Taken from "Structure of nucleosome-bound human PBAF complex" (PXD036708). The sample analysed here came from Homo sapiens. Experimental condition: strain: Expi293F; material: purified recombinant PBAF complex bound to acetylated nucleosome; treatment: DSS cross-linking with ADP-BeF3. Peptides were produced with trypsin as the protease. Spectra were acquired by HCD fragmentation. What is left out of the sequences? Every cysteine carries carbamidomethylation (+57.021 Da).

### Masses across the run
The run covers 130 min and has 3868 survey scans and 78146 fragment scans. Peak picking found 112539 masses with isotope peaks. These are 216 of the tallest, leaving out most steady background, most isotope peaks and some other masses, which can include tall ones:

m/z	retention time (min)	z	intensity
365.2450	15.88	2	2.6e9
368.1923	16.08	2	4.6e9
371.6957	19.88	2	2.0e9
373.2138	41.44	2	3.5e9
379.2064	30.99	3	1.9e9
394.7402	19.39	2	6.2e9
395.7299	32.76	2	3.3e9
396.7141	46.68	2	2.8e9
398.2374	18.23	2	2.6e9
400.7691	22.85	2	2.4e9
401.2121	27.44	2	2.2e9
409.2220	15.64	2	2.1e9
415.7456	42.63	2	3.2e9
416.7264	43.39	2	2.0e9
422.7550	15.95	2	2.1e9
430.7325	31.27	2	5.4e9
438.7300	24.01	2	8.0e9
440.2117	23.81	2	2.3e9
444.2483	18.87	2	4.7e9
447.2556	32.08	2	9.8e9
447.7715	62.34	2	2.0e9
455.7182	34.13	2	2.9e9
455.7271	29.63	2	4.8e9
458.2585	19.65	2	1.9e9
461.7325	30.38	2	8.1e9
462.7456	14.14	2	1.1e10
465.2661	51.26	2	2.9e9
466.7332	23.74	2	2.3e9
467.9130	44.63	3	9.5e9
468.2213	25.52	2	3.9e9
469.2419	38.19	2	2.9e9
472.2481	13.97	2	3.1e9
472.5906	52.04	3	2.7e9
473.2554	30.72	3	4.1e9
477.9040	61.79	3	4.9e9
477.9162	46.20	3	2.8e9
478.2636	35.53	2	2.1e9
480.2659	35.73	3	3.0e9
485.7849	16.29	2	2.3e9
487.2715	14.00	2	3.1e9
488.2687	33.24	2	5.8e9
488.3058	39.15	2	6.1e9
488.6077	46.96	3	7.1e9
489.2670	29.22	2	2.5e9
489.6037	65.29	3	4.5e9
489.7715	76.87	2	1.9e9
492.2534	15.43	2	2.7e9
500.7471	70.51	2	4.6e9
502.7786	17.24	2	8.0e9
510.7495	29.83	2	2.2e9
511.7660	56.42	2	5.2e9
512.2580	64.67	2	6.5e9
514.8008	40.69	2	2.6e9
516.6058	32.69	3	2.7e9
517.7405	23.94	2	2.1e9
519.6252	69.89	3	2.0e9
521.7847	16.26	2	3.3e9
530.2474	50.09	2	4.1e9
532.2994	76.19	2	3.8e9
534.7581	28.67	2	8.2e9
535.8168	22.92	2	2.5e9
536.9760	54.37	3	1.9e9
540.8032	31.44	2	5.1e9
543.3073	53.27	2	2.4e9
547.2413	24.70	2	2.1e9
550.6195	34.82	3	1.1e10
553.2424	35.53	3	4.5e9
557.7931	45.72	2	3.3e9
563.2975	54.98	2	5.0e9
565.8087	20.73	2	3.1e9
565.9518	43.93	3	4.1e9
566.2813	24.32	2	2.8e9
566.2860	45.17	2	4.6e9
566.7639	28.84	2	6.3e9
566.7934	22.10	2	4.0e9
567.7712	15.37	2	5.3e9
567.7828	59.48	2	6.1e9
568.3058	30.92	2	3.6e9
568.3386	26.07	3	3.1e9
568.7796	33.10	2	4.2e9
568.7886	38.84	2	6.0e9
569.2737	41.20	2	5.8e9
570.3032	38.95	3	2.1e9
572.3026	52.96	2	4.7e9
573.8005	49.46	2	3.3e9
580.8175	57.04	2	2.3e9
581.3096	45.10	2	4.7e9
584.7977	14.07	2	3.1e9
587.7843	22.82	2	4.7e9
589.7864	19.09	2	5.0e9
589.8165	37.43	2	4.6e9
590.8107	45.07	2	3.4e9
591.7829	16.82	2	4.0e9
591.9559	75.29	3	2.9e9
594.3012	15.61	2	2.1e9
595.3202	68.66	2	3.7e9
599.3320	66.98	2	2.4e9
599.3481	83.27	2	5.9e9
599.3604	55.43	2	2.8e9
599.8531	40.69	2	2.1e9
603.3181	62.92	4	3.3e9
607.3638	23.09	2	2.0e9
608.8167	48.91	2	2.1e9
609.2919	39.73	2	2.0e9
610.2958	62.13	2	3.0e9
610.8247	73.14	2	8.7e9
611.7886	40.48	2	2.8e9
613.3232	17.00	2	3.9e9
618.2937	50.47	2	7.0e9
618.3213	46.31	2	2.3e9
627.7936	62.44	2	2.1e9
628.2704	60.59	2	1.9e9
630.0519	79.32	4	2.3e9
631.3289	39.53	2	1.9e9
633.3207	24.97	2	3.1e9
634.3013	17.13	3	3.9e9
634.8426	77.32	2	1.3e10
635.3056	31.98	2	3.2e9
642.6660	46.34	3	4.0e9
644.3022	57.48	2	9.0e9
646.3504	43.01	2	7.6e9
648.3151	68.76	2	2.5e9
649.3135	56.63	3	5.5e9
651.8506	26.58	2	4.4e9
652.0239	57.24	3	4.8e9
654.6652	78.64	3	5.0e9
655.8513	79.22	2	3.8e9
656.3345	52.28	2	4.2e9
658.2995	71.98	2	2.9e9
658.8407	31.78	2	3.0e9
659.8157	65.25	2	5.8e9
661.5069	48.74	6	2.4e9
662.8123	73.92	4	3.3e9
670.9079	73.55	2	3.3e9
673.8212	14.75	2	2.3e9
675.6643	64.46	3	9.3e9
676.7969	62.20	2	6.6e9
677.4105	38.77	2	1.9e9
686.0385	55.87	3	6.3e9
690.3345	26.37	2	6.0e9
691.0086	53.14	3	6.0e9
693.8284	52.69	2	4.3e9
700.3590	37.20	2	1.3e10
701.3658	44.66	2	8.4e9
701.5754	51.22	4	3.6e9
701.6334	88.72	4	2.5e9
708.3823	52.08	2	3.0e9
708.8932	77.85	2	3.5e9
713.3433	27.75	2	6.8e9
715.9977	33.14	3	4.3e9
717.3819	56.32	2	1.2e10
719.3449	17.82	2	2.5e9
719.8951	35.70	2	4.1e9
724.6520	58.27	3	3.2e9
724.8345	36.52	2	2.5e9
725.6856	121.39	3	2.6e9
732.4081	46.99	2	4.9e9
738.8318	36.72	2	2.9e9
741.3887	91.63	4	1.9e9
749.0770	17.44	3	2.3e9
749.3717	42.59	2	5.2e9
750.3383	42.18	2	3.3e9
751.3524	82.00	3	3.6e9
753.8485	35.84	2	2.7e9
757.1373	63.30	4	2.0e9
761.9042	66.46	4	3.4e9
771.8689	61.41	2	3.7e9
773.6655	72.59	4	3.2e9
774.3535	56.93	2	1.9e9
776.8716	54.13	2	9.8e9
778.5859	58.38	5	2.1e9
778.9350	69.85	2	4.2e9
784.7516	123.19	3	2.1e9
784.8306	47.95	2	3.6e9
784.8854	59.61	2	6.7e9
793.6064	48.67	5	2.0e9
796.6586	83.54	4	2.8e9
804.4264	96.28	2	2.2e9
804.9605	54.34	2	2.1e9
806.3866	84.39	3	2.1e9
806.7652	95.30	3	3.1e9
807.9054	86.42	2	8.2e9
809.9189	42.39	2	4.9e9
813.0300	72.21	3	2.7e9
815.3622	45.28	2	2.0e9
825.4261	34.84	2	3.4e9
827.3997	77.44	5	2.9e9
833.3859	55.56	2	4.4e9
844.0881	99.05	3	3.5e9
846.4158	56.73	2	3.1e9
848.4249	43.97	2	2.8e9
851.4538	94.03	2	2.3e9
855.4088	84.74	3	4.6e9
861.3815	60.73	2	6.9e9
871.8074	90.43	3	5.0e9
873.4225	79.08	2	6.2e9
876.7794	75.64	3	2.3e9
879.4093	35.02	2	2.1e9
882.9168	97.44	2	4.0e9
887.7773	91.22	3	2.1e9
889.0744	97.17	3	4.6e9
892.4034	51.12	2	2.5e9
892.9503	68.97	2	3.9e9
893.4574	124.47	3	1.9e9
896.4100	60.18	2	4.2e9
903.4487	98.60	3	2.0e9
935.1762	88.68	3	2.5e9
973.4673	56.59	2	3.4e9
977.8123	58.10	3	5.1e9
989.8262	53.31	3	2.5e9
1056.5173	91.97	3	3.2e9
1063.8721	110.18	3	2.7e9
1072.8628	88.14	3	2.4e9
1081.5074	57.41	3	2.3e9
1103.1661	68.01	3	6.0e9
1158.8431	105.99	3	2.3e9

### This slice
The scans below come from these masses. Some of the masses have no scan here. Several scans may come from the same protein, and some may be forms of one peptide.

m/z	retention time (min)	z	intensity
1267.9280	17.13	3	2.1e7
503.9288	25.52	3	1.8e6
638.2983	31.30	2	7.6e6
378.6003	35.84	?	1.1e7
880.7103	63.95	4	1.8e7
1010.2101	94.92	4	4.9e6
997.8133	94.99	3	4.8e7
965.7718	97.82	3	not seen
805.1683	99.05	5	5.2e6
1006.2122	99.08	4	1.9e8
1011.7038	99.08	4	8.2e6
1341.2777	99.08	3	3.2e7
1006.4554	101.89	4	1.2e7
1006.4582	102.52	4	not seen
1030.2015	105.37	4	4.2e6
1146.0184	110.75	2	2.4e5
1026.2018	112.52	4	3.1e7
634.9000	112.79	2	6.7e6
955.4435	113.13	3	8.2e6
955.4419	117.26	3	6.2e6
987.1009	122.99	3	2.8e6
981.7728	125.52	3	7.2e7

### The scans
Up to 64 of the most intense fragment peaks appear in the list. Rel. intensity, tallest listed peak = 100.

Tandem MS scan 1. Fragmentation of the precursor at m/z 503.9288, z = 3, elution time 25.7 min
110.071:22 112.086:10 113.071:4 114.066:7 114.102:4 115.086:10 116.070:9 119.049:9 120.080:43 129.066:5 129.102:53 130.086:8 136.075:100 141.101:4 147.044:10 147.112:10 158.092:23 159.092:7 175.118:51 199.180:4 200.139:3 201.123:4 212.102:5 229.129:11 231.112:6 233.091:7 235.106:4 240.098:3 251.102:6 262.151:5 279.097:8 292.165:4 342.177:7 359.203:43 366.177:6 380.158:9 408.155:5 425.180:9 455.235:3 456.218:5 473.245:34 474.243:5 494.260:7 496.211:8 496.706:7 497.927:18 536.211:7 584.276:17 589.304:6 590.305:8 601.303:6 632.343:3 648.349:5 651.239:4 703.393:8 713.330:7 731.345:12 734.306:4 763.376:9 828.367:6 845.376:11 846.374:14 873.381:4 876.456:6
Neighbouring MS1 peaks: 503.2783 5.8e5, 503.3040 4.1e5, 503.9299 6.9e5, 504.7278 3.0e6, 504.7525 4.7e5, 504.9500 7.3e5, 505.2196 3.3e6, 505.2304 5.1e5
Candidate: no confident match

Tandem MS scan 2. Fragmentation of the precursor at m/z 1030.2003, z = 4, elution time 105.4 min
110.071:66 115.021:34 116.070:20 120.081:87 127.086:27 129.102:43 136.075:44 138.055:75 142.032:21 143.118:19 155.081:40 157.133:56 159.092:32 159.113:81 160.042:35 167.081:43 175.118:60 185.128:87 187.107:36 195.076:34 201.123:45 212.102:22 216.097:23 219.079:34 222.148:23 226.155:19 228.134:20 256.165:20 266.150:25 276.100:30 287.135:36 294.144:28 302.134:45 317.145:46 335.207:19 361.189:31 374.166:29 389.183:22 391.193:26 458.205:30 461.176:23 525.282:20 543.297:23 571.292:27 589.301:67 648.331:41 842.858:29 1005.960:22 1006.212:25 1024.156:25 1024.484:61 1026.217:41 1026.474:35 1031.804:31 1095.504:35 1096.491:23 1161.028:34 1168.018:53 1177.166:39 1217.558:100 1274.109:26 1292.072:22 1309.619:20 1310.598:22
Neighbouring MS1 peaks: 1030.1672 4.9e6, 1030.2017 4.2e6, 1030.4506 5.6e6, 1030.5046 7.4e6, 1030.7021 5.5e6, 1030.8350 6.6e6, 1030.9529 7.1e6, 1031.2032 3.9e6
Candidate: AM[+15.9949]GISIPS[+79.9663]PVMENNFVDLTEDTEEPKKTDVAECGPGGS (confidence 50%)
From: Bromodomain-containing protein 7 (BRD7, Q9NPI1), if the peptide is right
What each peak is:
110.071 66 none
115.021 34 none
116.070 20 none
120.081 87 immonium F
127.086 27 none
129.102 43 none
136.075 44 none
138.055 75 none
142.032 21 none
143.118 19 none
155.081 40 b2-CH4SO
157.133 56 none
159.092 32 none
159.113 81 none
160.042 35 none
167.081 43 none
175.118 60 none
185.128 87 none
187.107 36 none
195.076 34 none
201.123 45 none
212.102 22 b3-CH4SO
216.097 23 none
219.079 34 b2
222.148 23 none
226.155 19 none
228.134 20 none
256.165 20 none
266.150 25 none
276.100 30 b3
287.135 36 none
294.144 28 none
302.134 45 none
317.145 46 y4
335.207 19 none
361.189 31 a4
374.166 29 y5
389.183 22 b4
391.193 26 none
458.205 30 b5-H2O
461.176 23 internal PS[+79.9663]PV
525.282 20 none
543.297 23 none
571.292 27 b6-H2O
589.301 67 b6
648.331 41 none
842.858 29 none
1005.960 22 none
1006.212 25 none
1024.156 25 none
1024.484 61 none
1026.217 41 none
1026.474 35 none
1031.804 31 none
1095.504 35 none
1096.491 23 none
1161.028 34 none
1168.018 53 y22 2+
1177.166 39 y32 3+
1217.558 100 y23 2+
1274.109 26 none
1292.072 22 none
1309.619 20 none
1310.598 22 none

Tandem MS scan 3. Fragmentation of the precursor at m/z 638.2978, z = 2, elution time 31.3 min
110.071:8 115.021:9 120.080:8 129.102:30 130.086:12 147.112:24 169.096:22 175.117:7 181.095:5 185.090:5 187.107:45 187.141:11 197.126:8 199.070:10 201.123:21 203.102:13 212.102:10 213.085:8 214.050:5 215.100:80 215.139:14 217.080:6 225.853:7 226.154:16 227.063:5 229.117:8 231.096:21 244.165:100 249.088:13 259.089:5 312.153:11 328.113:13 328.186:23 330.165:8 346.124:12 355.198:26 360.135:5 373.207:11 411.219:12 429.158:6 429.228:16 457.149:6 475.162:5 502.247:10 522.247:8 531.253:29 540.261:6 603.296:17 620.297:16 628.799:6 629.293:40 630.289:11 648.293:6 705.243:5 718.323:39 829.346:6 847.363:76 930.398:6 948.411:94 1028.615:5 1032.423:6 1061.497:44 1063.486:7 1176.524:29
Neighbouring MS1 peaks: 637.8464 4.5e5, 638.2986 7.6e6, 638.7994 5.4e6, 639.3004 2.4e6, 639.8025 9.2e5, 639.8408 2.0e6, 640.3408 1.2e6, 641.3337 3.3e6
Candidate: VDLTEDTEEPK (confidence 99%)
From: Bromodomain-containing protein 7 (BRD7, Q9NPI1)
What each peak is:
110.071 8 none
115.021 9 none
120.080 8 none
129.102 30 y1-H2O
130.086 12 y1-NH3
147.112 24 y1
169.096 22 none
175.117 7 none
181.095 5 none
185.090 5 none
187.107 45 a2
187.141 11 none
197.126 8 internal LT-H2O
199.070 10 internal DT-H2O
201.123 21 internal DL-CO
203.102 13 internal TE-CO
212.102 10 none
213.085 8 internal TE-H2O
214.050 5 none
215.100 80 b2
215.139 14 internal LT
217.080 6 internal DT
225.853 7 none
226.154 16 y2-H2O
227.063 5 none
229.117 8 internal DL
231.096 21 internal TE
244.165 100 y2
249.088 13 none
259.089 5 internal EE
312.153 11 internal DLT-H2O
328.113 13 internal TED-H2O
328.186 23 b3
330.165 8 internal DLT
346.124 12 internal TED
355.198 26 y3-H2O
360.135 5 none
373.207 11 y3
411.219 12 b4-H2O
429.158 6 none
429.228 16 b4
457.149 6 none
475.162 5 internal EDTE
502.247 10 y4
522.247 8 y9-H2O 2+
531.253 29 y9 2+
540.261 6 b5-H2O
603.296 17 y5
620.297 16 none
628.799 6 none
629.293 40 p-H2O 2+
630.289 11 none
648.293 6 none
705.243 5 none
718.323 39 y6
829.346 6 y7-H2O
847.363 76 y7
930.398 6 y8-H2O
948.411 94 y8
1028.615 5 none
1032.423 6 b9
1061.497 44 y9
1063.486 7 none
1176.524 29 y10

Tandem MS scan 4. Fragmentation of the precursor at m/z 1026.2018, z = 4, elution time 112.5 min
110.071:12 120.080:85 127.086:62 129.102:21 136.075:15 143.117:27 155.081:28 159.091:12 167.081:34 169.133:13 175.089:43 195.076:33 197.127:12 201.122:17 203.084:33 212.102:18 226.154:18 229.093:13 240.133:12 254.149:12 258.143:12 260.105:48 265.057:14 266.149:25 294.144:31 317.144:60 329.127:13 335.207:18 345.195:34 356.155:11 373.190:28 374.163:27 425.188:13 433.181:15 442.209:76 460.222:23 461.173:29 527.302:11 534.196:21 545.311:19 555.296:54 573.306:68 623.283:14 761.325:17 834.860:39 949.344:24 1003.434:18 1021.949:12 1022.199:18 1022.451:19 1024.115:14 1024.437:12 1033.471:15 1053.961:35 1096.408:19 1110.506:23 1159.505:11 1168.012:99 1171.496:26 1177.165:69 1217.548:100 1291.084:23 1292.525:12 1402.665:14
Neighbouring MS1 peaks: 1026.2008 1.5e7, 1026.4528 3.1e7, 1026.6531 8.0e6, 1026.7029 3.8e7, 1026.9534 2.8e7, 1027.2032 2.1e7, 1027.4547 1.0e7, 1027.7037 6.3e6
Candidate: AMGISIPS[+79.9663]PVMENNFVDLTEDTEEPKKTDVAECGPGGS (confidence 80%)
From: Bromodomain-containing protein 7 (BRD7, Q9NPI1), if the peptide is right
What each peak is:
110.071 12 none
120.080 85 immonium F
127.086 62 internal GP-CO
129.102 21 none
136.075 15 none
143.117 27 none
155.081 28 internal GP
159.091 12 none
167.081 34 none
169.133 13 internal PV-CO
175.089 43 a2
195.076 33 none
197.127 12 internal PV
201.122 17 internal IS
203.084 33 b2
212.102 18 internal GPG
226.154 18 internal PK
229.093 13 internal NN
240.133 12 internal GIS-H2O
254.149 12 none
258.143 12 internal GIS
260.105 48 b3
265.057 14 internal PS[+79.9663]
266.149 25 none
294.144 31 none
317.144 60 y4
329.127 13 none
335.207 18 none
345.195 34 a4
356.155 11 y5-H2O
373.190 28 b4
374.163 27 y5
425.188 13 none
433.181 15 none
442.209 76 b5-H2O
460.222 23 b5
461.173 29 none
527.302 11 none
534.196 21 y6
545.311 19 a6
555.296 54 b6-H2O
573.306 68 b6
623.283 14 none
761.325 17 none
834.860 39 none
949.344 24 none
1003.434 18 y19 2+
1021.949 12 p-NH3 4+
1022.199 18 p-NH3 4+ 13C
1022.451 19 p-NH3 4+ 13C2
1024.115 14 none
1024.437 12 none
1033.471 15 b10
1053.961 35 y20 2+
1096.408 19 none
1110.506 23 y21 2+
1159.505 11 y12-H2O
1168.012 99 y22 2+
1171.496 26 none
1177.165 69 y32 3+
1217.548 100 y23 2+
1291.084 23 y24 2+
1292.525 12 none
1402.665 14 y14

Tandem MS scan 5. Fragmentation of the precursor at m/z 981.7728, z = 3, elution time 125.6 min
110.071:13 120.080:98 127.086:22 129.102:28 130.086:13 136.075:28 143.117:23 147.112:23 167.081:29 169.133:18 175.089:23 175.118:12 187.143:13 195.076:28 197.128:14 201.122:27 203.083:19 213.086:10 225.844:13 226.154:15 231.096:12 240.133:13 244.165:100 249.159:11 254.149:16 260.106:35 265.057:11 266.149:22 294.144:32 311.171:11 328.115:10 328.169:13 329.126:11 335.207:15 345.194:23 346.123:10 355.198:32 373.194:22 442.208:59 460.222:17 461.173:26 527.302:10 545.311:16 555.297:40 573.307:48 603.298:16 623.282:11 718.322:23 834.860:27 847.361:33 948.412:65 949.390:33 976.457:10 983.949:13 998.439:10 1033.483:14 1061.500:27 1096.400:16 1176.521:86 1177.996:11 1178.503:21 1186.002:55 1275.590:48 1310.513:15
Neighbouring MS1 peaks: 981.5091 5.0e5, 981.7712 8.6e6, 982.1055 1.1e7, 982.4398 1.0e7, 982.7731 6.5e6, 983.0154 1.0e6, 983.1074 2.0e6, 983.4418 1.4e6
Compared with scan 3, this peptide measures about 1667.72 Da heavier. Recurring here: scan 3's y1, y2, y5, y6, y7, y8, y9 and y10.
Candidate: AMGISIPS[+79.9663]PVMENNFVDLTEDTEEPK (confidence 80%)
From: Bromodomain-containing protein 7 (BRD7, Q9NPI1), if the peptide is right
What each peak is:
110.071 13 none
120.080 98 immonium F
127.086 22 none
129.102 28 y1-H2O
130.086 13 y1-NH3
136.075 28 none
143.117 23 none
147.112 23 y1
167.081 29 none
169.133 18 internal PV-CO
175.089 23 a2
175.118 12 none
187.143 13 none
195.076 28 none
197.128 14 internal PV
201.122 27 internal IS
203.083 19 b2
213.086 10 internal TE-H2O
225.844 13 none
226.154 15 y2-H2O
231.096 12 internal TE
240.133 13 none
244.165 100 y2
249.159 11 none
254.149 16 none
260.106 35 b3
265.057 11 internal PS[+79.9663]
266.149 22 none
294.144 32 none
311.171 11 none
328.115 10 internal TED-H2O
328.169 13 internal PVM
329.126 11 none
335.207 15 none
345.194 23 a4
346.123 10 internal TED
355.198 32 y3-H2O
373.194 22 b4
442.208 59 b5-H2O
460.222 17 b5
461.173 26 none
527.302 10 none
545.311 16 a6
555.297 40 b6-H2O
573.307 48 b6
603.298 16 y5
623.282 11 none
718.322 23 y6
834.860 27 none
847.361 33 y7
948.412 65 y8
949.390 33 none
976.457 10 none
983.949 13 none
998.439 10 none
1033.483 14 b10
1061.500 27 y9
1096.400 16 none
1176.521 86 y10
1177.996 11 none
1178.503 21 none
1186.002 55 y20 2+
1275.590 48 y11
1310.513 15 none

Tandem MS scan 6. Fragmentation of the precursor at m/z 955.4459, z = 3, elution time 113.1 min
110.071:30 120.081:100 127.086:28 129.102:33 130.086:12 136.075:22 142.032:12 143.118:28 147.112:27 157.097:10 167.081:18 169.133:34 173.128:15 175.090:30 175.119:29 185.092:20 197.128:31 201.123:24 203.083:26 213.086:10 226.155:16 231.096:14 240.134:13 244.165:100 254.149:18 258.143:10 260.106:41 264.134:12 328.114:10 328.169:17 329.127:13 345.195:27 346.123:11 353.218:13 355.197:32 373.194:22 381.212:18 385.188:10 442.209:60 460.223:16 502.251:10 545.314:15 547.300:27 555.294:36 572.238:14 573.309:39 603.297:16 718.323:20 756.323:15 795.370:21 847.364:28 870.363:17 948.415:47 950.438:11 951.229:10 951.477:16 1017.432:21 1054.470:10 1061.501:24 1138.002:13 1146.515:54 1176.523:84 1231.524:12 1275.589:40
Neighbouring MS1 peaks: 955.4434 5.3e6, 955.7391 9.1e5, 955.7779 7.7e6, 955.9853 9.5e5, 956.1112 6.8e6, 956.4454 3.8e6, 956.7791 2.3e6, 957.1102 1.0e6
Against scan 3, this peptide measures about 1588.73 Da heavier. The peaks in common include scan 3's y2, y4, y5, y6, y7, y8, y9 and y10.
Candidate: AMGISIPSPVMEN[+0.9840]NFVDLTEDTEEPK (confidence 55%) / AMGISIPSPVMENN[+0.9840]FVDLTEDTEEPK (confidence 30%)
From: Bromodomain-containing protein 7 (BRD7, Q9NPI1), if the peptide is right
What each peak is for the first candidate:
110.071 30 none
120.081 100 immonium F
127.086 28 none
129.102 33 y1-H2O
130.086 12 y1-NH3
136.075 22 none
142.032 12 none
143.118 28 none
147.112 27 y1
157.097 10 internal PS-CO
167.081 18 internal PS-H2O
169.133 34 internal PV-CO
173.128 15 internal IS-CO
175.090 30 a2
175.119 29 none
185.092 20 internal PS
197.128 31 internal PV
201.123 24 internal IS
203.083 26 b2
213.086 10 internal TE-H2O
226.155 16 y2-H2O
231.096 14 internal TE
240.134 13 internal GIS-H2O
244.165 100 y2
254.149 18 none
258.143 10 internal GIS
260.106 41 b3
264.134 12 none
328.114 10 internal TED-H2O
328.169 17 internal PVM
329.127 13 none
345.195 27 a4
346.123 11 internal TED
353.218 13 none
355.197 32 y3-H2O
373.194 22 b4
381.212 18 internal PSPV
385.188 10 none
442.209 60 b5-H2O
460.223 16 b5
502.251 10 y4
545.314 15 a6
547.300 27 none
555.294 36 b6-H2O
572.238 14 internal PVMEN[+0.9840]
573.309 39 b6
603.297 16 y5
718.323 20 y6
756.323 15 none
795.370 21 none
847.364 28 y7
870.363 17 none
948.415 47 y8
950.438 11 none
951.229 10 none
951.477 16 none
1017.432 21 none
1054.470 10 y18 2+
1061.501 24 y9
1138.002 13 y20-NH3 2+
1146.515 54 y20 2+
1176.523 84 y10
1231.524 12 none
1275.589 40 y11

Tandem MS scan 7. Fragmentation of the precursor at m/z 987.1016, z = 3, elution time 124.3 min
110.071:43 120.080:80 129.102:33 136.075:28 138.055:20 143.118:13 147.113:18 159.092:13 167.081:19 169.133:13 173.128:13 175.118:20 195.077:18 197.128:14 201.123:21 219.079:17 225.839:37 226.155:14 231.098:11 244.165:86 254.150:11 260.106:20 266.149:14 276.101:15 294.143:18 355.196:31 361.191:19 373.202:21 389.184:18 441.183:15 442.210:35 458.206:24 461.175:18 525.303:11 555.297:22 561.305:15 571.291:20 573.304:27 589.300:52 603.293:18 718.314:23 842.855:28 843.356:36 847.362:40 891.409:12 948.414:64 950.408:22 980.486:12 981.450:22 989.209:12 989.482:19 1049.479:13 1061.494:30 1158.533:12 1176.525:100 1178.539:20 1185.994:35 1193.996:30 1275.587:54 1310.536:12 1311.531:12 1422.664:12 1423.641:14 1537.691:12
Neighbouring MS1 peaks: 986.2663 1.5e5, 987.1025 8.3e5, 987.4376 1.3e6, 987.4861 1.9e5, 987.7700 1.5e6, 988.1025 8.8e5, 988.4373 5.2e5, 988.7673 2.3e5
Relative to scan 3, the neutral mass is about 1683.70 Da heavier. The peaks in common include that scan's y2, y3, y5, y6, y7, y8, y9 and y10.
Candidate: AM[+15.9949]GISIPS[+79.9663]PVMENNFVDLTEDTEEPK (confidence 85%)
From: Bromodomain-containing protein 7 (BRD7, Q9NPI1)
What each peak is:
110.071 43 none
120.080 80 immonium F
129.102 33 y1-H2O
136.075 28 none
138.055 20 none
143.118 13 none
147.113 18 y1
159.092 13 none
167.081 19 none
169.133 13 internal PV-CO
173.128 13 internal IS-CO
175.118 20 none
195.077 18 none
197.128 14 internal PV
201.123 21 internal IS
219.079 17 b2
225.839 37 none
226.155 14 y2-H2O
231.098 11 internal TE
244.165 86 y2
254.150 11 none
260.106 20 none
266.149 14 none
276.101 15 b3
294.143 18 none
355.196 31 y3-H2O
361.191 19 a4
373.202 21 y3
389.184 18 b4
441.183 15 none
442.210 35 none
458.206 24 b5-H2O
461.175 18 internal PS[+79.9663]PV
525.303 11 b6-CH4SO
555.297 22 none
561.305 15 a6
571.291 20 b6-H2O
573.304 27 none
589.300 52 b6
603.293 18 y5
718.314 23 y6
842.855 28 none
843.356 36 none
847.362 40 y7
891.409 12 none
948.414 64 y8
950.408 22 b9
980.486 12 none
981.450 22 none
989.209 12 none
989.482 19 none
1049.479 13 b10
1061.494 30 y9
1158.533 12 y10-H2O
1176.525 100 y10
1178.539 20 none
1185.994 35 y20 2+
1193.996 30 none
1275.587 54 y11
1310.536 12 none
1311.531 12 none
1422.664 12 y12
1423.641 14 none
1537.691 12 none

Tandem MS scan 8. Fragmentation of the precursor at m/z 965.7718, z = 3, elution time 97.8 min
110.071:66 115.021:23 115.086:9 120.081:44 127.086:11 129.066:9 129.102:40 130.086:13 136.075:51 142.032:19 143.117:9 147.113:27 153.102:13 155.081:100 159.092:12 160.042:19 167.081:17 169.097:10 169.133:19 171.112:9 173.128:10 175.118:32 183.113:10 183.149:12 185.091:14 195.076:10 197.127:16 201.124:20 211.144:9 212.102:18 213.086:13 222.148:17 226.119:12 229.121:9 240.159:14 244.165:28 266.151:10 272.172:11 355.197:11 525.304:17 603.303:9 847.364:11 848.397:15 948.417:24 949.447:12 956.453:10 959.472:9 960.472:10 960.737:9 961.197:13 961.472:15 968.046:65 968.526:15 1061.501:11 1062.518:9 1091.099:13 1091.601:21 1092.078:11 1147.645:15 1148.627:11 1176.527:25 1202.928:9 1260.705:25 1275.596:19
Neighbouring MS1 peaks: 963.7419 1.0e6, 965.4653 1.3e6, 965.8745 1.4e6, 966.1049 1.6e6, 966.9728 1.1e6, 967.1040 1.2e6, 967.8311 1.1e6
Against scan 7, this peptide measures about 63.99 Da lighter. Shared peaks include that scan's y1, y2, y5, y7, y8, y9, y10 and y11.
Candidate: AM[+15.9949]GISIPSPVM[+15.9949]ENNFVDLTEDTEEPK (confidence 90%)
From: Bromodomain-containing protein 7 (BRD7, Q9NPI1)
What each peak is:
110.071 66 none
115.021 23 none
115.086 9 none
120.081 44 immonium F
127.086 11 none
129.066 9 none
129.102 40 y1-H2O
130.086 13 y1-NH3
136.075 51 none
142.032 19 none
143.117 9 none
147.113 27 y1
153.102 13 none
155.081 100 b2-CH4SO
159.092 12 none
160.042 19 none
167.081 17 none
169.097 10 none
169.133 19 none
171.112 9 none
173.128 10 none
175.118 32 none
183.113 10 none
183.149 12 none
185.091 14 none
195.076 10 none
197.127 16 none
201.124 20 none
211.144 9 none
212.102 18 b3-CH4SO
213.086 13 none
222.148 17 none
226.119 12 none
229.121 9 none
240.159 14 none
244.165 28 y2
266.151 10 none
272.172 11 none
355.197 11 y3-H2O
525.304 17 b6-CH4SO
603.303 9 y5
847.364 11 y7
848.397 15 none
948.417 24 y8
949.447 12 none
956.453 10 none
959.472 9 none
960.472 10 none
960.737 9 none
961.197 13 none
961.472 15 none
968.046 65 none
968.526 15 none
1061.501 11 y9
1062.518 9 none
1091.099 13 none
1091.601 21 none
1092.078 11 none
1147.645 15 none
1148.627 11 none
1176.527 25 y10
1202.928 9 none
1260.705 25 none
1275.596 19 y11

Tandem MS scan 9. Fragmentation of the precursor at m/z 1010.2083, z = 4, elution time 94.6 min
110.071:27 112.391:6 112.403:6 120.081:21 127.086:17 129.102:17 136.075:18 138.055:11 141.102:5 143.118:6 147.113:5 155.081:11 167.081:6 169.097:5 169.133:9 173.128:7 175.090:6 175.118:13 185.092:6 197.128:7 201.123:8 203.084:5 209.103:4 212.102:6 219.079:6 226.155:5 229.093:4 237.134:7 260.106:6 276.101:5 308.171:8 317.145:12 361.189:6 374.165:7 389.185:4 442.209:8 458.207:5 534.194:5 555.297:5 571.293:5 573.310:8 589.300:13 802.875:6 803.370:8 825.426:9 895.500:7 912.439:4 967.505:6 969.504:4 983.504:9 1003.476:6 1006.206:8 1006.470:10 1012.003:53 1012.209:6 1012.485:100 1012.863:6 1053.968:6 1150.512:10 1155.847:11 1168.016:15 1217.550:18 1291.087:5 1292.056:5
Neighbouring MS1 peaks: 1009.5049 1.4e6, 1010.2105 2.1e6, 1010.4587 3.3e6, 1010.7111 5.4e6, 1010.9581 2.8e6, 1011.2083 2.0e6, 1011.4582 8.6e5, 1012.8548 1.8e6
Against scan 7, the neutral mass is about 1078.52 Da heavier. The peaks in common include that scan's b2, b3, b4 and b6.
Candidate: AM[+15.9949]GISIPSPVMENNFVDLTEDTEEPKKTDVAECGPGGS (confidence 90%)
From: Bromodomain-containing protein 7 (BRD7, Q9NPI1)
What each peak is:
110.071 27 none
112.391 6 none
112.403 6 none
120.081 21 immonium F
127.086 17 none
129.102 17 none
136.075 18 none
138.055 11 none
141.102 5 none
143.118 6 none
147.113 5 none
155.081 11 b2-CH4SO
167.081 6 none
169.097 5 none
169.133 9 none
173.128 7 none
175.090 6 none
175.118 13 none
185.092 6 none
197.128 7 none
201.123 8 none
203.084 5 none
209.103 4 none
212.102 6 b3-CH4SO
219.079 6 b2
226.155 5 none
229.093 4 none
237.134 7 none
260.106 6 none
276.101 5 b3
308.171 8 none
317.145 12 y4
361.189 6 a4
374.165 7 y5
389.185 4 b4
442.209 8 none
458.207 5 b5-H2O
534.194 5 y6
555.297 5 none
571.293 5 b6-H2O
573.310 8 none
589.300 13 b6
802.875 6 none
803.370 8 none
825.426 9 none
895.500 7 none
912.439 4 none
967.505 6 none
969.504 4 b10
983.504 9 none
1003.476 6 none
1006.206 8 none
1006.470 10 none
1012.003 53 none
1012.209 6 none
1012.485 100 none
1012.863 6 none
1053.968 6 y20 2+
1150.512 10 y32 3+
1155.847 11 none
1168.016 15 y22 2+
1217.550 18 y23 2+
1291.087 5 y24 2+
1292.056 5 none

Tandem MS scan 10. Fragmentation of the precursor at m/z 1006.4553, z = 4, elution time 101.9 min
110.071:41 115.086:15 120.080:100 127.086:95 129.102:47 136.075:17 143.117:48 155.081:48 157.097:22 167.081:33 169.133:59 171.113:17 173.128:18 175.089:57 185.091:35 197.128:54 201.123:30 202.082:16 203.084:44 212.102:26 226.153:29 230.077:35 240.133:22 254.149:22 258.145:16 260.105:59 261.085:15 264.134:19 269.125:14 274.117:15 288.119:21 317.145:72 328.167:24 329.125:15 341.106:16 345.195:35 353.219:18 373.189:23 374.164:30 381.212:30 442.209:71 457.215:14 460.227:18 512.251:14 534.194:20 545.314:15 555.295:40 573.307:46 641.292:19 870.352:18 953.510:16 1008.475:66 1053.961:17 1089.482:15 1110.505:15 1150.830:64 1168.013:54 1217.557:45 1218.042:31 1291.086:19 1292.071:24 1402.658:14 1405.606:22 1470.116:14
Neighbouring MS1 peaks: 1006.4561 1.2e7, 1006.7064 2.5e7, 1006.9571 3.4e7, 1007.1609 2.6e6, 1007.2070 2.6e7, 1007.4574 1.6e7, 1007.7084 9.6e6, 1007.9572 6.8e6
Candidate: AMGISIPSPVMEN[+0.9840]NFVDLTEDTEEPKKTDVAECGPGGS (confidence 45%) / AMGISIPSPVMENN[+0.9840]FVDLTEDTEEPKKTDVAECGPGGS (confidence 35%)
From: Bromodomain-containing protein 7 (BRD7, Q9NPI1)
What each peak is for the first candidate:
110.071 41 none
115.086 15 none
120.080 100 immonium F
127.086 95 internal GP-CO
129.102 47 none
136.075 17 none
143.117 48 internal GI-CO
155.081 48 internal GP
157.097 22 internal PS-CO
167.081 33 internal PS-H2O
169.133 59 internal PV-CO
171.113 17 internal GI
173.128 18 internal IS-CO
175.089 57 a2
185.091 35 internal PS
197.128 54 internal PV
201.123 30 internal IS
202.082 16 y3-H2O
203.084 44 b2
212.102 26 internal GPG
226.153 29 internal PK
230.077 35 internal N[+0.9840]N
240.133 22 internal GIS-H2O
254.149 22 none
258.145 16 internal GIS
260.105 59 b3
261.085 15 none
264.134 19 none
269.125 14 internal GPGG
274.117 15 none
288.119 21 none
317.145 72 y4
328.167 24 internal PVM
329.125 15 none
341.106 16 none
345.195 35 a4
353.219 18 none
373.189 23 b4
374.164 30 y5
381.212 30 internal PSPV
442.209 71 b5-H2O
457.215 14 none
460.227 18 b5
512.251 14 internal PSPVM
534.194 20 y6
545.314 15 a6
555.295 40 b6-H2O
573.307 46 b6
641.292 19 internal PSPVME
870.352 18 none
953.510 16 b10
1008.475 66 none
1053.961 17 y20 2+
1089.482 15 y30 3+
1110.505 15 y21 2+
1150.830 64 y32 3+
1168.013 54 y22 2+
1217.557 45 y23 2+
1218.042 31 none
1291.086 19 y24 2+
1292.071 24 none
1402.658 14 y14
1405.606 22 y26 2+
1470.116 14 y27 2+

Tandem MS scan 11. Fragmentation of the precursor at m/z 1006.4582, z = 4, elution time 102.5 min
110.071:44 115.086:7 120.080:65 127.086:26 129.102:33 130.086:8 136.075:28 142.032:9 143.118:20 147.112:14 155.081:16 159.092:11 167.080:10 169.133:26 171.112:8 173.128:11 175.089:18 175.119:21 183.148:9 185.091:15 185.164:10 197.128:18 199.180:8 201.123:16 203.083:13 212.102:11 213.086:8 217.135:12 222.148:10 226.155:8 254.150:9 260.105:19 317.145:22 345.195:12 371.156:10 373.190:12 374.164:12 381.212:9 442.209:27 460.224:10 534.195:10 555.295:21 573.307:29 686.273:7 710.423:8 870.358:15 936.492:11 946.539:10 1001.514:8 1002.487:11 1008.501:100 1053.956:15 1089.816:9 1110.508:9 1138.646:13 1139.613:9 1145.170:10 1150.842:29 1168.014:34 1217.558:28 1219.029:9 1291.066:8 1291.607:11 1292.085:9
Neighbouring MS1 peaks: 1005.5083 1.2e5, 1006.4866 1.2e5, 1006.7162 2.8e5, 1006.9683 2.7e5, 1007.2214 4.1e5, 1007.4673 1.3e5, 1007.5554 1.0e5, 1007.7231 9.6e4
Candidate: AMGISIPSPVMENNFVDLTEDTEEPKKTDVAECGPGGS picked at isotope +1 (confidence 65%) / AMGISIPSPVMEN[+0.9840]NFVDLTEDTEEPKKTDVAECGPGGS (confidence 10%) / AMGISIPSPVMENN[+0.9840]FVDLTEDTEEPKKTDVAECGPGGS (confidence 10%)
From: Bromodomain-containing protein 7 (BRD7, Q9NPI1)
What each peak is for the first candidate:
110.071 44 none
115.086 7 none
120.080 65 immonium F
127.086 26 none
129.102 33 none
130.086 8 none
136.075 28 none
142.032 9 none
143.118 20 none
147.112 14 none
155.081 16 none
159.092 11 none
167.080 10 none
169.133 26 none
171.112 8 none
173.128 11 none
175.089 18 a2
175.119 21 none
183.148 9 none
185.091 15 none
185.164 10 none
197.128 18 none
199.180 8 none
201.123 16 none
203.083 13 b2
212.102 11 internal GPG
213.086 8 none
217.135 12 none
222.148 10 none
226.155 8 none
254.150 9 none
260.105 19 b3
317.145 22 y4
345.195 12 a4
371.156 10 none
373.190 12 b4
374.164 12 y5
381.212 9 internal PSPV
442.209 27 b5-H2O
460.224 10 b5
534.195 10 y6
555.295 21 b6-H2O
573.307 29 b6
686.273 7 none
710.423 8 none
870.358 15 none
936.492 11 none
946.539 10 none
1001.514 8 none
1002.487 11 none
1008.501 100 none
1053.956 15 y20 2+
1089.816 9 none
1110.508 9 y21 2+
1138.646 13 none
1139.613 9 none
1145.170 10 none
1150.842 29 none
1168.014 34 y22 2+
1217.558 28 y23 2+
1219.029 9 none
1291.066 8 y24 2+
1291.607 11 none
1292.085 9 none

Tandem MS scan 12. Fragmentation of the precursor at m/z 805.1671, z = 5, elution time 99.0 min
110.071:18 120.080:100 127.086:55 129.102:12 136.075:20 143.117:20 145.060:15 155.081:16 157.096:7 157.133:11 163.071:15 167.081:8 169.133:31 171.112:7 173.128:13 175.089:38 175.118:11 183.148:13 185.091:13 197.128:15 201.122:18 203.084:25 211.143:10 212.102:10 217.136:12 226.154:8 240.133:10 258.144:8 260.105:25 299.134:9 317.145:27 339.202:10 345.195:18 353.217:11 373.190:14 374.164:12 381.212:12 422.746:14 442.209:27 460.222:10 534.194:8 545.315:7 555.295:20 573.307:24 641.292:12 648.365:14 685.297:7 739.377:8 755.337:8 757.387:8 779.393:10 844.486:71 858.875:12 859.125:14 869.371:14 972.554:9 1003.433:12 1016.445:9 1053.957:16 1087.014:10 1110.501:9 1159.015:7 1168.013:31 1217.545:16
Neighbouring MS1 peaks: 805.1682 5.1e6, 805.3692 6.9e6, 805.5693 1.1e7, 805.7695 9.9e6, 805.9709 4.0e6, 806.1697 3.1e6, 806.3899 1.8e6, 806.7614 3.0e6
Compared with scan 9, this peptide measures about 16.00 Da lighter. Shared peaks include that scan's y4, y5, y6, y20 2+, y22 2+ and y23 2+. Moved by the same mass: that scan's b4 to 373.190, b6 to 573.307.
Candidate: AMGISIPSPVMENNFVDLTEDTEEPKKTDVAECGPGGS (confidence 90%)
From: Bromodomain-containing protein 7 (BRD7, Q9NPI1)
What each peak is:
110.071 18 none
120.080 100 immonium F
127.086 55 internal GP-CO
129.102 12 none
136.075 20 none
143.117 20 internal GI-CO
145.060 15 y2-H2O
155.081 16 internal GP
157.096 7 internal PS-CO
157.133 11 none
163.071 15 y2
167.081 8 internal PS-H2O
169.133 31 internal PV-CO
171.112 7 internal GI
173.128 13 internal IS-CO
175.089 38 a2
175.118 11 none
183.148 13 internal IP-CO
185.091 13 internal PS
197.128 15 internal PV
201.122 18 internal IS
203.084 25 b2
211.143 10 internal IP
212.102 10 internal GPG
217.136 12 none
226.154 8 internal PK
240.133 10 internal GIS-H2O
258.144 8 internal GIS
260.105 25 b3
299.134 9 y4-H2O
317.145 27 y4
339.202 10 none
345.195 18 a4
353.217 11 none
373.190 14 b4
374.164 12 y5
381.212 12 internal PSPV
422.746 14 none
442.209 27 b5-H2O
460.222 10 b5
534.194 8 y6
545.315 7 none
555.295 20 b6-H2O
573.307 24 b6
641.292 12 internal PSPVME
648.365 14 none
685.297 7 internal PVMENN
739.377 8 b8-H2O
755.337 8 none
757.387 8 b8
779.393 10 none
844.486 71 none
858.875 12 none
859.125 14 none
869.371 14 none
972.554 9 none
1003.433 12 y19 2+
1016.445 9 none
1053.957 16 y20 2+
1087.014 10 none
1110.501 9 y21 2+
1159.015 7 y22-H2O 2+
1168.013 31 y22 2+
1217.545 16 y23 2+

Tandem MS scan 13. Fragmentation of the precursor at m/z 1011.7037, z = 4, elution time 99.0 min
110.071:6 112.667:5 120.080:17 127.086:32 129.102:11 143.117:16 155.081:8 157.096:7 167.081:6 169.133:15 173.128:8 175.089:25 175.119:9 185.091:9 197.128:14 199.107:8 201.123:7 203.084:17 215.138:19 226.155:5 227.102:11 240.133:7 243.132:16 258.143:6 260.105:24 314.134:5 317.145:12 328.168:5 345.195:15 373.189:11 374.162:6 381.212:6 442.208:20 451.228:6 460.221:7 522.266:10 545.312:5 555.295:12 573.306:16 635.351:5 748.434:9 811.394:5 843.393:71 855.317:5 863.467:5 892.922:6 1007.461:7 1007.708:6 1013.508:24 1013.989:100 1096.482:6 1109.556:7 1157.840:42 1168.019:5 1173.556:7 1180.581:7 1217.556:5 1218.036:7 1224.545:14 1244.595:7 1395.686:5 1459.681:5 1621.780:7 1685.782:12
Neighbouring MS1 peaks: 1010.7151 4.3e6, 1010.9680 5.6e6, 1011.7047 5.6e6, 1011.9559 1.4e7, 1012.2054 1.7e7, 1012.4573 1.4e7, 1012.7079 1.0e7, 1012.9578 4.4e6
Candidate: AMGISIPSPVMENNFVDLTEDTEEPKKTDVAECGPGGS + a sodium ion in place of a proton (+21.982 Da) (site open) (confidence 40%)
From: Bromodomain-containing protein 7 (BRD7, Q9NPI1), if the peptide is right
What each peak is:
110.071 6 none
112.667 5 none
120.080 17 immonium F
127.086 32 none
129.102 11 none
143.117 16 none
155.081 8 none
157.096 7 none
167.081 6 none
169.133 15 none
173.128 8 none
175.089 25 a2
175.119 9 none
185.091 9 none
197.128 14 none
199.107 8 none
201.123 7 none
203.084 17 b2
215.138 19 none
226.155 5 none
227.102 11 none
240.133 7 internal GIS-H2O
243.132 16 none
258.143 6 internal GIS
260.105 24 b3
314.134 5 none
317.145 12 y4
328.168 5 internal PVM
345.195 15 a4
373.189 11 b4
374.162 6 y5
381.212 6 internal PSPV
442.208 20 b5-H2O
451.228 6 none
460.221 7 b5
522.266 10 none
545.312 5 a6
555.295 12 b6-H2O
573.306 16 b6
635.351 5 none
748.434 9 none
811.394 5 none
843.393 71 none
855.317 5 y9
863.467 5 none
892.922 6 none
1007.461 7 p-NH3 4+
1007.708 6 p-NH3 4+ 13C
1013.508 24 none
1013.989 100 none
1096.482 6 y30 3+
1109.556 7 none
1157.840 42 y32 3+
1168.019 5 none
1173.556 7 none
1180.581 7 none
1217.556 5 none
1218.036 7 none
1224.545 14 y34 3+
1244.595 7 none
1395.686 5 none
1459.681 5 none
1621.780 7 none
1685.782 12 none

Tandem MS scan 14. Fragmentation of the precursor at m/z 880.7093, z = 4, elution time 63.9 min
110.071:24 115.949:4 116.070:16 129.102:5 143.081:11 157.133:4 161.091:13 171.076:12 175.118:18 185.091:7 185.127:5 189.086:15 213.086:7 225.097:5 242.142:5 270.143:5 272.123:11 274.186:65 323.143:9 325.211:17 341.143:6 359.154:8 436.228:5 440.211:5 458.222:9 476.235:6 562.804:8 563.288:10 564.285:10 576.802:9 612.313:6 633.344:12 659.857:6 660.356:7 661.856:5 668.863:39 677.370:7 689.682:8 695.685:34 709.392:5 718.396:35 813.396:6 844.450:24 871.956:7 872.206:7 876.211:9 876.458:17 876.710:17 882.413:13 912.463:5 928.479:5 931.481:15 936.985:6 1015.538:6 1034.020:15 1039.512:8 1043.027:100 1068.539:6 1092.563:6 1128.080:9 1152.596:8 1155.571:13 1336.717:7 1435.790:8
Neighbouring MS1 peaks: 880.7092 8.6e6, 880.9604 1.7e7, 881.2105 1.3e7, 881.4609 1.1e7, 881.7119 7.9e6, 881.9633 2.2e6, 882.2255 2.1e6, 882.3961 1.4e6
Candidate: SVSPSPVPLSSNYIAQISNGQQLMSQPQLHRR (confidence 60%)
From: Kinesin-like protein KIF23 (KIF23, Q02241), if the peptide is right
What each peak is:
110.071 24 immonium H
115.949 4 none
116.070 16 none
129.102 5 none
143.081 11 none
157.133 4 none
161.091 13 none
171.076 12 none
175.118 18 y1
185.091 7 none
185.127 5 none
189.086 15 none
213.086 7 none
225.097 5 none
242.142 5 none
270.143 5 none
272.123 11 none
274.186 65 none
323.143 9 none
325.211 17 none
341.143 6 none
359.154 8 none
436.228 5 none
440.211 5 b5-H2O
458.222 9 b5
476.235 6 none
562.804 8 none
563.288 10 none
564.285 10 none
576.802 9 y9 2+
612.313 6 none
633.344 12 y10 2+
659.857 6 none
660.356 7 none
661.856 5 none
668.863 39 none
677.370 7 none
689.682 8 none
695.685 34 none
709.392 5 none
718.396 35 none
813.396 6 none
844.450 24 none
871.956 7 none
872.206 7 none
876.211 9 none
876.458 17 none
876.710 17 none
882.413 13 none
912.463 5 none
928.479 5 none
931.481 15 none
936.985 6 none
1015.538 6 none
1034.020 15 none
1039.512 8 none
1043.027 100 none
1068.539 6 none
1092.563 6 none
1128.080 9 none
1152.596 8 none
1155.571 13 none
1336.717 7 none
1435.790 8 none

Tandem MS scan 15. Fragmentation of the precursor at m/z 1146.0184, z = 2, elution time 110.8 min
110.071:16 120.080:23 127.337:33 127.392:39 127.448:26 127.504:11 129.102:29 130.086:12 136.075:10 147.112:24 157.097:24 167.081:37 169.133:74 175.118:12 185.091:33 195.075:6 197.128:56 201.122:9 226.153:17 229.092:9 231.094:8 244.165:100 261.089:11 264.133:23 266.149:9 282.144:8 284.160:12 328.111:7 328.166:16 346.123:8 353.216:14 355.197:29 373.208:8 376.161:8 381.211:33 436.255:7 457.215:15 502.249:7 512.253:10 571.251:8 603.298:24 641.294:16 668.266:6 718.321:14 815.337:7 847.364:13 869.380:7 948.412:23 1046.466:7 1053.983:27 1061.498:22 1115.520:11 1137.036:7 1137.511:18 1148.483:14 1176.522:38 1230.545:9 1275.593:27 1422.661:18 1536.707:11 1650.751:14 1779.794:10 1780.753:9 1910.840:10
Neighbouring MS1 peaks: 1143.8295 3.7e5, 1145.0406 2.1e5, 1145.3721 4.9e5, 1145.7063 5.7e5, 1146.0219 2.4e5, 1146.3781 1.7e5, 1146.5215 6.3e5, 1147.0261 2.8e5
Compared with scan 3, the neutral mass is about 1015.44 Da heavier. Shared peaks include that scan's y3, y4, y5, y6, y7, y8, y9 and y10. Moved by the same mass: scan 3's b2 to 1230.545 (b11 here).
Candidate: PSPVMENNFVDLTEDTEEPK (confidence 99%)
From: Bromodomain-containing protein 7 (BRD7, Q9NPI1)
What each peak is:
110.071 16 none
120.080 23 immonium F
127.337 33 none
127.392 39 none
127.448 26 none
127.504 11 none
129.102 29 y1-H2O
130.086 12 y1-NH3
136.075 10 none
147.112 24 y1
157.097 24 a2
167.081 37 b2-H2O
169.133 74 internal PV-CO
175.118 12 none
185.091 33 b2
195.075 6 none
197.128 56 internal PV
201.122 9 none
226.153 17 y2-H2O
229.092 9 internal NN
231.094 8 none
244.165 100 y2
261.089 11 internal ME
264.133 23 b3-H2O
266.149 9 internal SPV-H2O
282.144 8 b3
284.160 12 internal SPV
328.111 7 internal TED-H2O
328.166 16 internal PVM
346.123 8 internal TED
353.216 14 a4
355.197 29 y3-H2O
373.208 8 y3
376.161 8 internal NNF
381.211 33 b4
436.255 7 none
457.215 15 none
502.249 7 y4
512.253 10 b5
571.251 8 internal PVMEN
603.298 24 y5
641.294 16 b6
668.266 6 none
718.321 14 y6
815.337 7 none
847.364 13 y7
869.380 7 b8
948.412 23 y8
1046.466 7 none
1053.983 27 y18 2+
1061.498 22 y9
1115.520 11 b10
1137.036 7 none
1137.511 18 p-NH3 2+
1148.483 14 none
1176.522 38 y10
1230.545 9 b11
1275.593 27 y11
1422.661 18 y12
1536.707 11 y13
1650.751 14 y14
1779.794 10 y15
1780.753 9 none
1910.840 10 y16

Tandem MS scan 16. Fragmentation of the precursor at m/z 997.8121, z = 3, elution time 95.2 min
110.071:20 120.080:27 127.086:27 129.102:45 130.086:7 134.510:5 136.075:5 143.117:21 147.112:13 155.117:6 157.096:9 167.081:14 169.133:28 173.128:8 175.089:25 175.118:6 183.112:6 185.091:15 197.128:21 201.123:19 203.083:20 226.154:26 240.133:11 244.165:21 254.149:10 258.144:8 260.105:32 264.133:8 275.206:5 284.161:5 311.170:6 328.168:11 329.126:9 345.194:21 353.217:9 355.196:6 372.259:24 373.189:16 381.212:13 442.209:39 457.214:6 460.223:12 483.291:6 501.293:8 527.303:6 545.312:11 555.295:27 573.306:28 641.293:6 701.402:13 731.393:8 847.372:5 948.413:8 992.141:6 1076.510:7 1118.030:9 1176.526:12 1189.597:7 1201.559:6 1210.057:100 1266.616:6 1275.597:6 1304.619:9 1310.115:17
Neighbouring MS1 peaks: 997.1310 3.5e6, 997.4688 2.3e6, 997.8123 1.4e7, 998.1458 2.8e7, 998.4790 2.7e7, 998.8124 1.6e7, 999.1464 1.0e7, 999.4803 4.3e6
Compared with scan 12, this peptide measures about 1030.38 Da lighter. The peaks in common include that scan's b2, b3, b4, b5 and b6.
Candidate: AMGISIPSPVMENNFVDLTEDTEEPKK (confidence 99%)
From: Bromodomain-containing protein 7 (BRD7, Q9NPI1)
What each peak is:
110.071 20 none
120.080 27 immonium F
127.086 27 none
129.102 45 y1-H2O
130.086 7 y1-NH3
134.510 5 none
136.075 5 none
143.117 21 none
147.112 13 y1
155.117 6 none
157.096 9 internal PS-CO
167.081 14 internal PS-H2O
169.133 28 internal PV-CO
173.128 8 internal IS-CO
175.089 25 a2
175.118 6 none
183.112 6 internal IS-H2O
185.091 15 internal PS
197.128 21 internal PV
201.123 19 internal IS
203.083 20 b2
226.154 26 internal PK
240.133 11 internal GIS-H2O
244.165 21 none
254.149 10 none
258.144 8 internal GIS
260.105 32 b3
264.133 8 none
275.206 5 y2
284.161 5 internal SPV
311.170 6 none
328.168 11 internal PVM
329.126 9 none
345.194 21 a4
353.217 9 none
355.196 6 internal EPK
372.259 24 y3
373.189 16 b4
381.212 13 internal PSPV
442.209 39 b5-H2O
457.214 6 internal PVME
460.223 12 b5
483.291 6 y4-H2O
501.293 8 none
527.303 6 none
545.312 11 a6
555.295 27 b6-H2O
573.306 28 b6
641.293 6 internal PSPVME
701.402 13 none
731.393 8 y6
847.372 5 none
948.413 8 none
992.141 6 p-NH3 3+
1076.510 7 y9
1118.030 9 y19 2+
1176.526 12 none
1189.597 7 y10
1201.559 6 y21-NH3 2+
1210.057 100 y21 2+
1266.616 6 y22 2+
1275.597 6 none
1304.619 9 y11
1310.115 17 y23 2+

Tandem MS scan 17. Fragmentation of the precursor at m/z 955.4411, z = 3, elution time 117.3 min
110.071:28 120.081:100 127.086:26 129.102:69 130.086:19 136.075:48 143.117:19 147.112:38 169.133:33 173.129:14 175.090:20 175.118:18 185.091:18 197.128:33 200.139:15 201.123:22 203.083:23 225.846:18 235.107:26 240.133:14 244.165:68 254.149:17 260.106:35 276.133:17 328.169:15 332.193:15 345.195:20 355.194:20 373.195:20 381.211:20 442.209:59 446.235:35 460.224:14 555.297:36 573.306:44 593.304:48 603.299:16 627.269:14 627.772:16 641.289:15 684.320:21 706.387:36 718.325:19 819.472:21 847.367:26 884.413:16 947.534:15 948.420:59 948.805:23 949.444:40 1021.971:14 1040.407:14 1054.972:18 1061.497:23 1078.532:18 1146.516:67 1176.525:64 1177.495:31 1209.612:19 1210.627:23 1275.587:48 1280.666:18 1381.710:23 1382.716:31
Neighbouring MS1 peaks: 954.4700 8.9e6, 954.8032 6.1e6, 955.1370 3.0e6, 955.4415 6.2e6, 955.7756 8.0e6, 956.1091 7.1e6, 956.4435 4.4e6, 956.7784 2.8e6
Compared with scan 8, this peptide measures about 30.99 Da lighter. Shared peaks include scan 8's y1, y2, y5, y7, y8, y9, y10 and y11.
Candidate: AMGISIPSPVMEN[+0.9840]NFVDLTEDTEEPK (confidence 50%) / AMGISIPSPVMENN[+0.9840]FVDLTEDTEEPK (confidence 40%)
From: Bromodomain-containing protein 7 (BRD7, Q9NPI1)
What each peak is for the first candidate:
110.071 28 none
120.081 100 immonium F
127.086 26 none
129.102 69 y1-H2O
130.086 19 y1-NH3
136.075 48 none
143.117 19 none
147.112 38 y1
169.133 33 internal PV-CO
173.129 14 internal IS-CO
175.090 20 a2
175.118 18 none
185.091 18 internal PS
197.128 33 internal PV
200.139 15 none
201.123 22 internal IS
203.083 23 b2
225.846 18 none
235.107 26 none
240.133 14 none
244.165 68 y2
254.149 17 none
260.106 35 b3
276.133 17 none
328.169 15 internal PVM
332.193 15 none
345.195 20 a4
355.194 20 y3-H2O
373.195 20 b4
381.211 20 internal PSPV
442.209 59 b5-H2O
446.235 35 none
460.224 14 b5
555.297 36 b6-H2O
573.306 44 b6
593.304 48 none
603.299 16 y5
627.269 14 none
627.772 16 none
641.289 15 none
684.320 21 none
706.387 36 none
718.325 19 y6
819.472 21 none
847.367 26 y7
884.413 16 none
947.534 15 none
948.420 59 y8
948.805 23 none
949.444 40 p-H2O 3+
1021.971 14 none
1040.407 14 none
1054.972 18 none
1061.497 23 y9
1078.532 18 none
1146.516 67 y20 2+
1176.525 64 y10
1177.495 31 none
1209.612 19 none
1210.627 23 none
1275.587 48 y11
1280.666 18 none
1381.710 23 none
1382.716 31 none

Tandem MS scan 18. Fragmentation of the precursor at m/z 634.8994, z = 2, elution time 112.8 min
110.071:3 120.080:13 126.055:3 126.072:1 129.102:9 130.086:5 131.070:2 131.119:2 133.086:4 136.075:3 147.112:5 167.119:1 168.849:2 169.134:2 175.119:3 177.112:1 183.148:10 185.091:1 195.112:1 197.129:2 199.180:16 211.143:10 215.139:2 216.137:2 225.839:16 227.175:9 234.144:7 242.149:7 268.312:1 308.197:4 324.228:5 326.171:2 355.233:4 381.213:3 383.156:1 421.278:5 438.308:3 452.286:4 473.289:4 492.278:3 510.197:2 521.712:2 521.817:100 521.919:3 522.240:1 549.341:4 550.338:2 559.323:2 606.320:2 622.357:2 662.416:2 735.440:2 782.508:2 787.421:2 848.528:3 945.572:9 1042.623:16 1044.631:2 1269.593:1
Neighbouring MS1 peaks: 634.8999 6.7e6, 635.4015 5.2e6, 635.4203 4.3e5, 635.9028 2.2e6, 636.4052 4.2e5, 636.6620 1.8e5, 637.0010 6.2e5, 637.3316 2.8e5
Candidate: unidentified

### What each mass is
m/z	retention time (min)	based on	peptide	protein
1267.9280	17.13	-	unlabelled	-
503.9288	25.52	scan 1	unlabelled	-
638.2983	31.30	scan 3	VDLTEDTEEPK	BRD7
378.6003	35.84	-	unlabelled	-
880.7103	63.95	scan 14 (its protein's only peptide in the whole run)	SVSPSPVPLSSNYIAQISNGQQLMSQPQLHRR (uncertain)	KIF23, if the peptide is right (rests on one peptide)
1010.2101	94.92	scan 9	AM[+15.9949]GISIPSPVMENNFVDLTEDTEEPKKTDVAECGPGGS	BRD7
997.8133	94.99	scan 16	AMGISIPSPVMENNFVDLTEDTEEPKK	BRD7
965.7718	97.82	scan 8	AM[+15.9949]GISIPSPVM[+15.9949]ENNFVDLTEDTEEPK	BRD7
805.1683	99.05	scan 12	AMGISIPSPVMENNFVDLTEDTEEPKKTDVAECGPGGS	BRD7
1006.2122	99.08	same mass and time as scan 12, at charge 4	AMGISIPSPVMENNFVDLTEDTEEPKKTDVAECGPGGS	BRD7
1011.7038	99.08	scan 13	AMGISIPSPVMENNFVDLTEDTEEPKKTDVAECGPGGS and a sodium ion in place of a proton (+21.982 Da), position not fixed by the fragments (only a guess)	BRD7, if the peptide is right
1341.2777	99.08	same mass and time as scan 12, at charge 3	AMGISIPSPVMENNFVDLTEDTEEPKKTDVAECGPGGS	BRD7
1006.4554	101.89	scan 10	AMGISIPSPVMEN[+0.9840]NFVDLTEDTEEPKKTDVAECGPGGS (site uncertain)	BRD7
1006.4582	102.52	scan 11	AMGISIPSPVMENNFVDLTEDTEEPKKTDVAECGPGGS picked at isotope +1 (modification uncertain)	BRD7
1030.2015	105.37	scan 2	AM[+15.9949]GISIPS[+79.9663]PVMENNFVDLTEDTEEPKKTDVAECGPGGS (only a guess)	BRD7, if the peptide is right
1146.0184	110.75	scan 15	PSPVMENNFVDLTEDTEEPK	BRD7
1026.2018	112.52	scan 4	AMGISIPS[+79.9663]PVMENNFVDLTEDTEEPKKTDVAECGPGGS (uncertain)	BRD7, if the peptide is right
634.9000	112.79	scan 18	unlabelled	-
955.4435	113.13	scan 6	AMGISIPSPVMEN[+0.9840]NFVDLTEDTEEPK (uncertain)	BRD7, if the peptide is right
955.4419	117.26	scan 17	AMGISIPSPVMEN[+0.9840]NFVDLTEDTEEPK (site uncertain)	BRD7
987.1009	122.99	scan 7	AM[+15.9949]GISIPS[+79.9663]PVMENNFVDLTEDTEEPK	BRD7
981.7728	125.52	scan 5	AMGISIPS[+79.9663]PVMENNFVDLTEDTEEPK (uncertain)	BRD7, if the peptide is right

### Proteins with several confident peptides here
- Scans 3, 7, 8, 9, 10, 11, 12, 15, 16 and 17: 5 peptides of Bromodomain-containing protein 7 (BRD7, Q9NPI1). These scans cover residues 614-651 of its 651 residues. Scans 2, 4, 5, 6 and 13 may belong here too.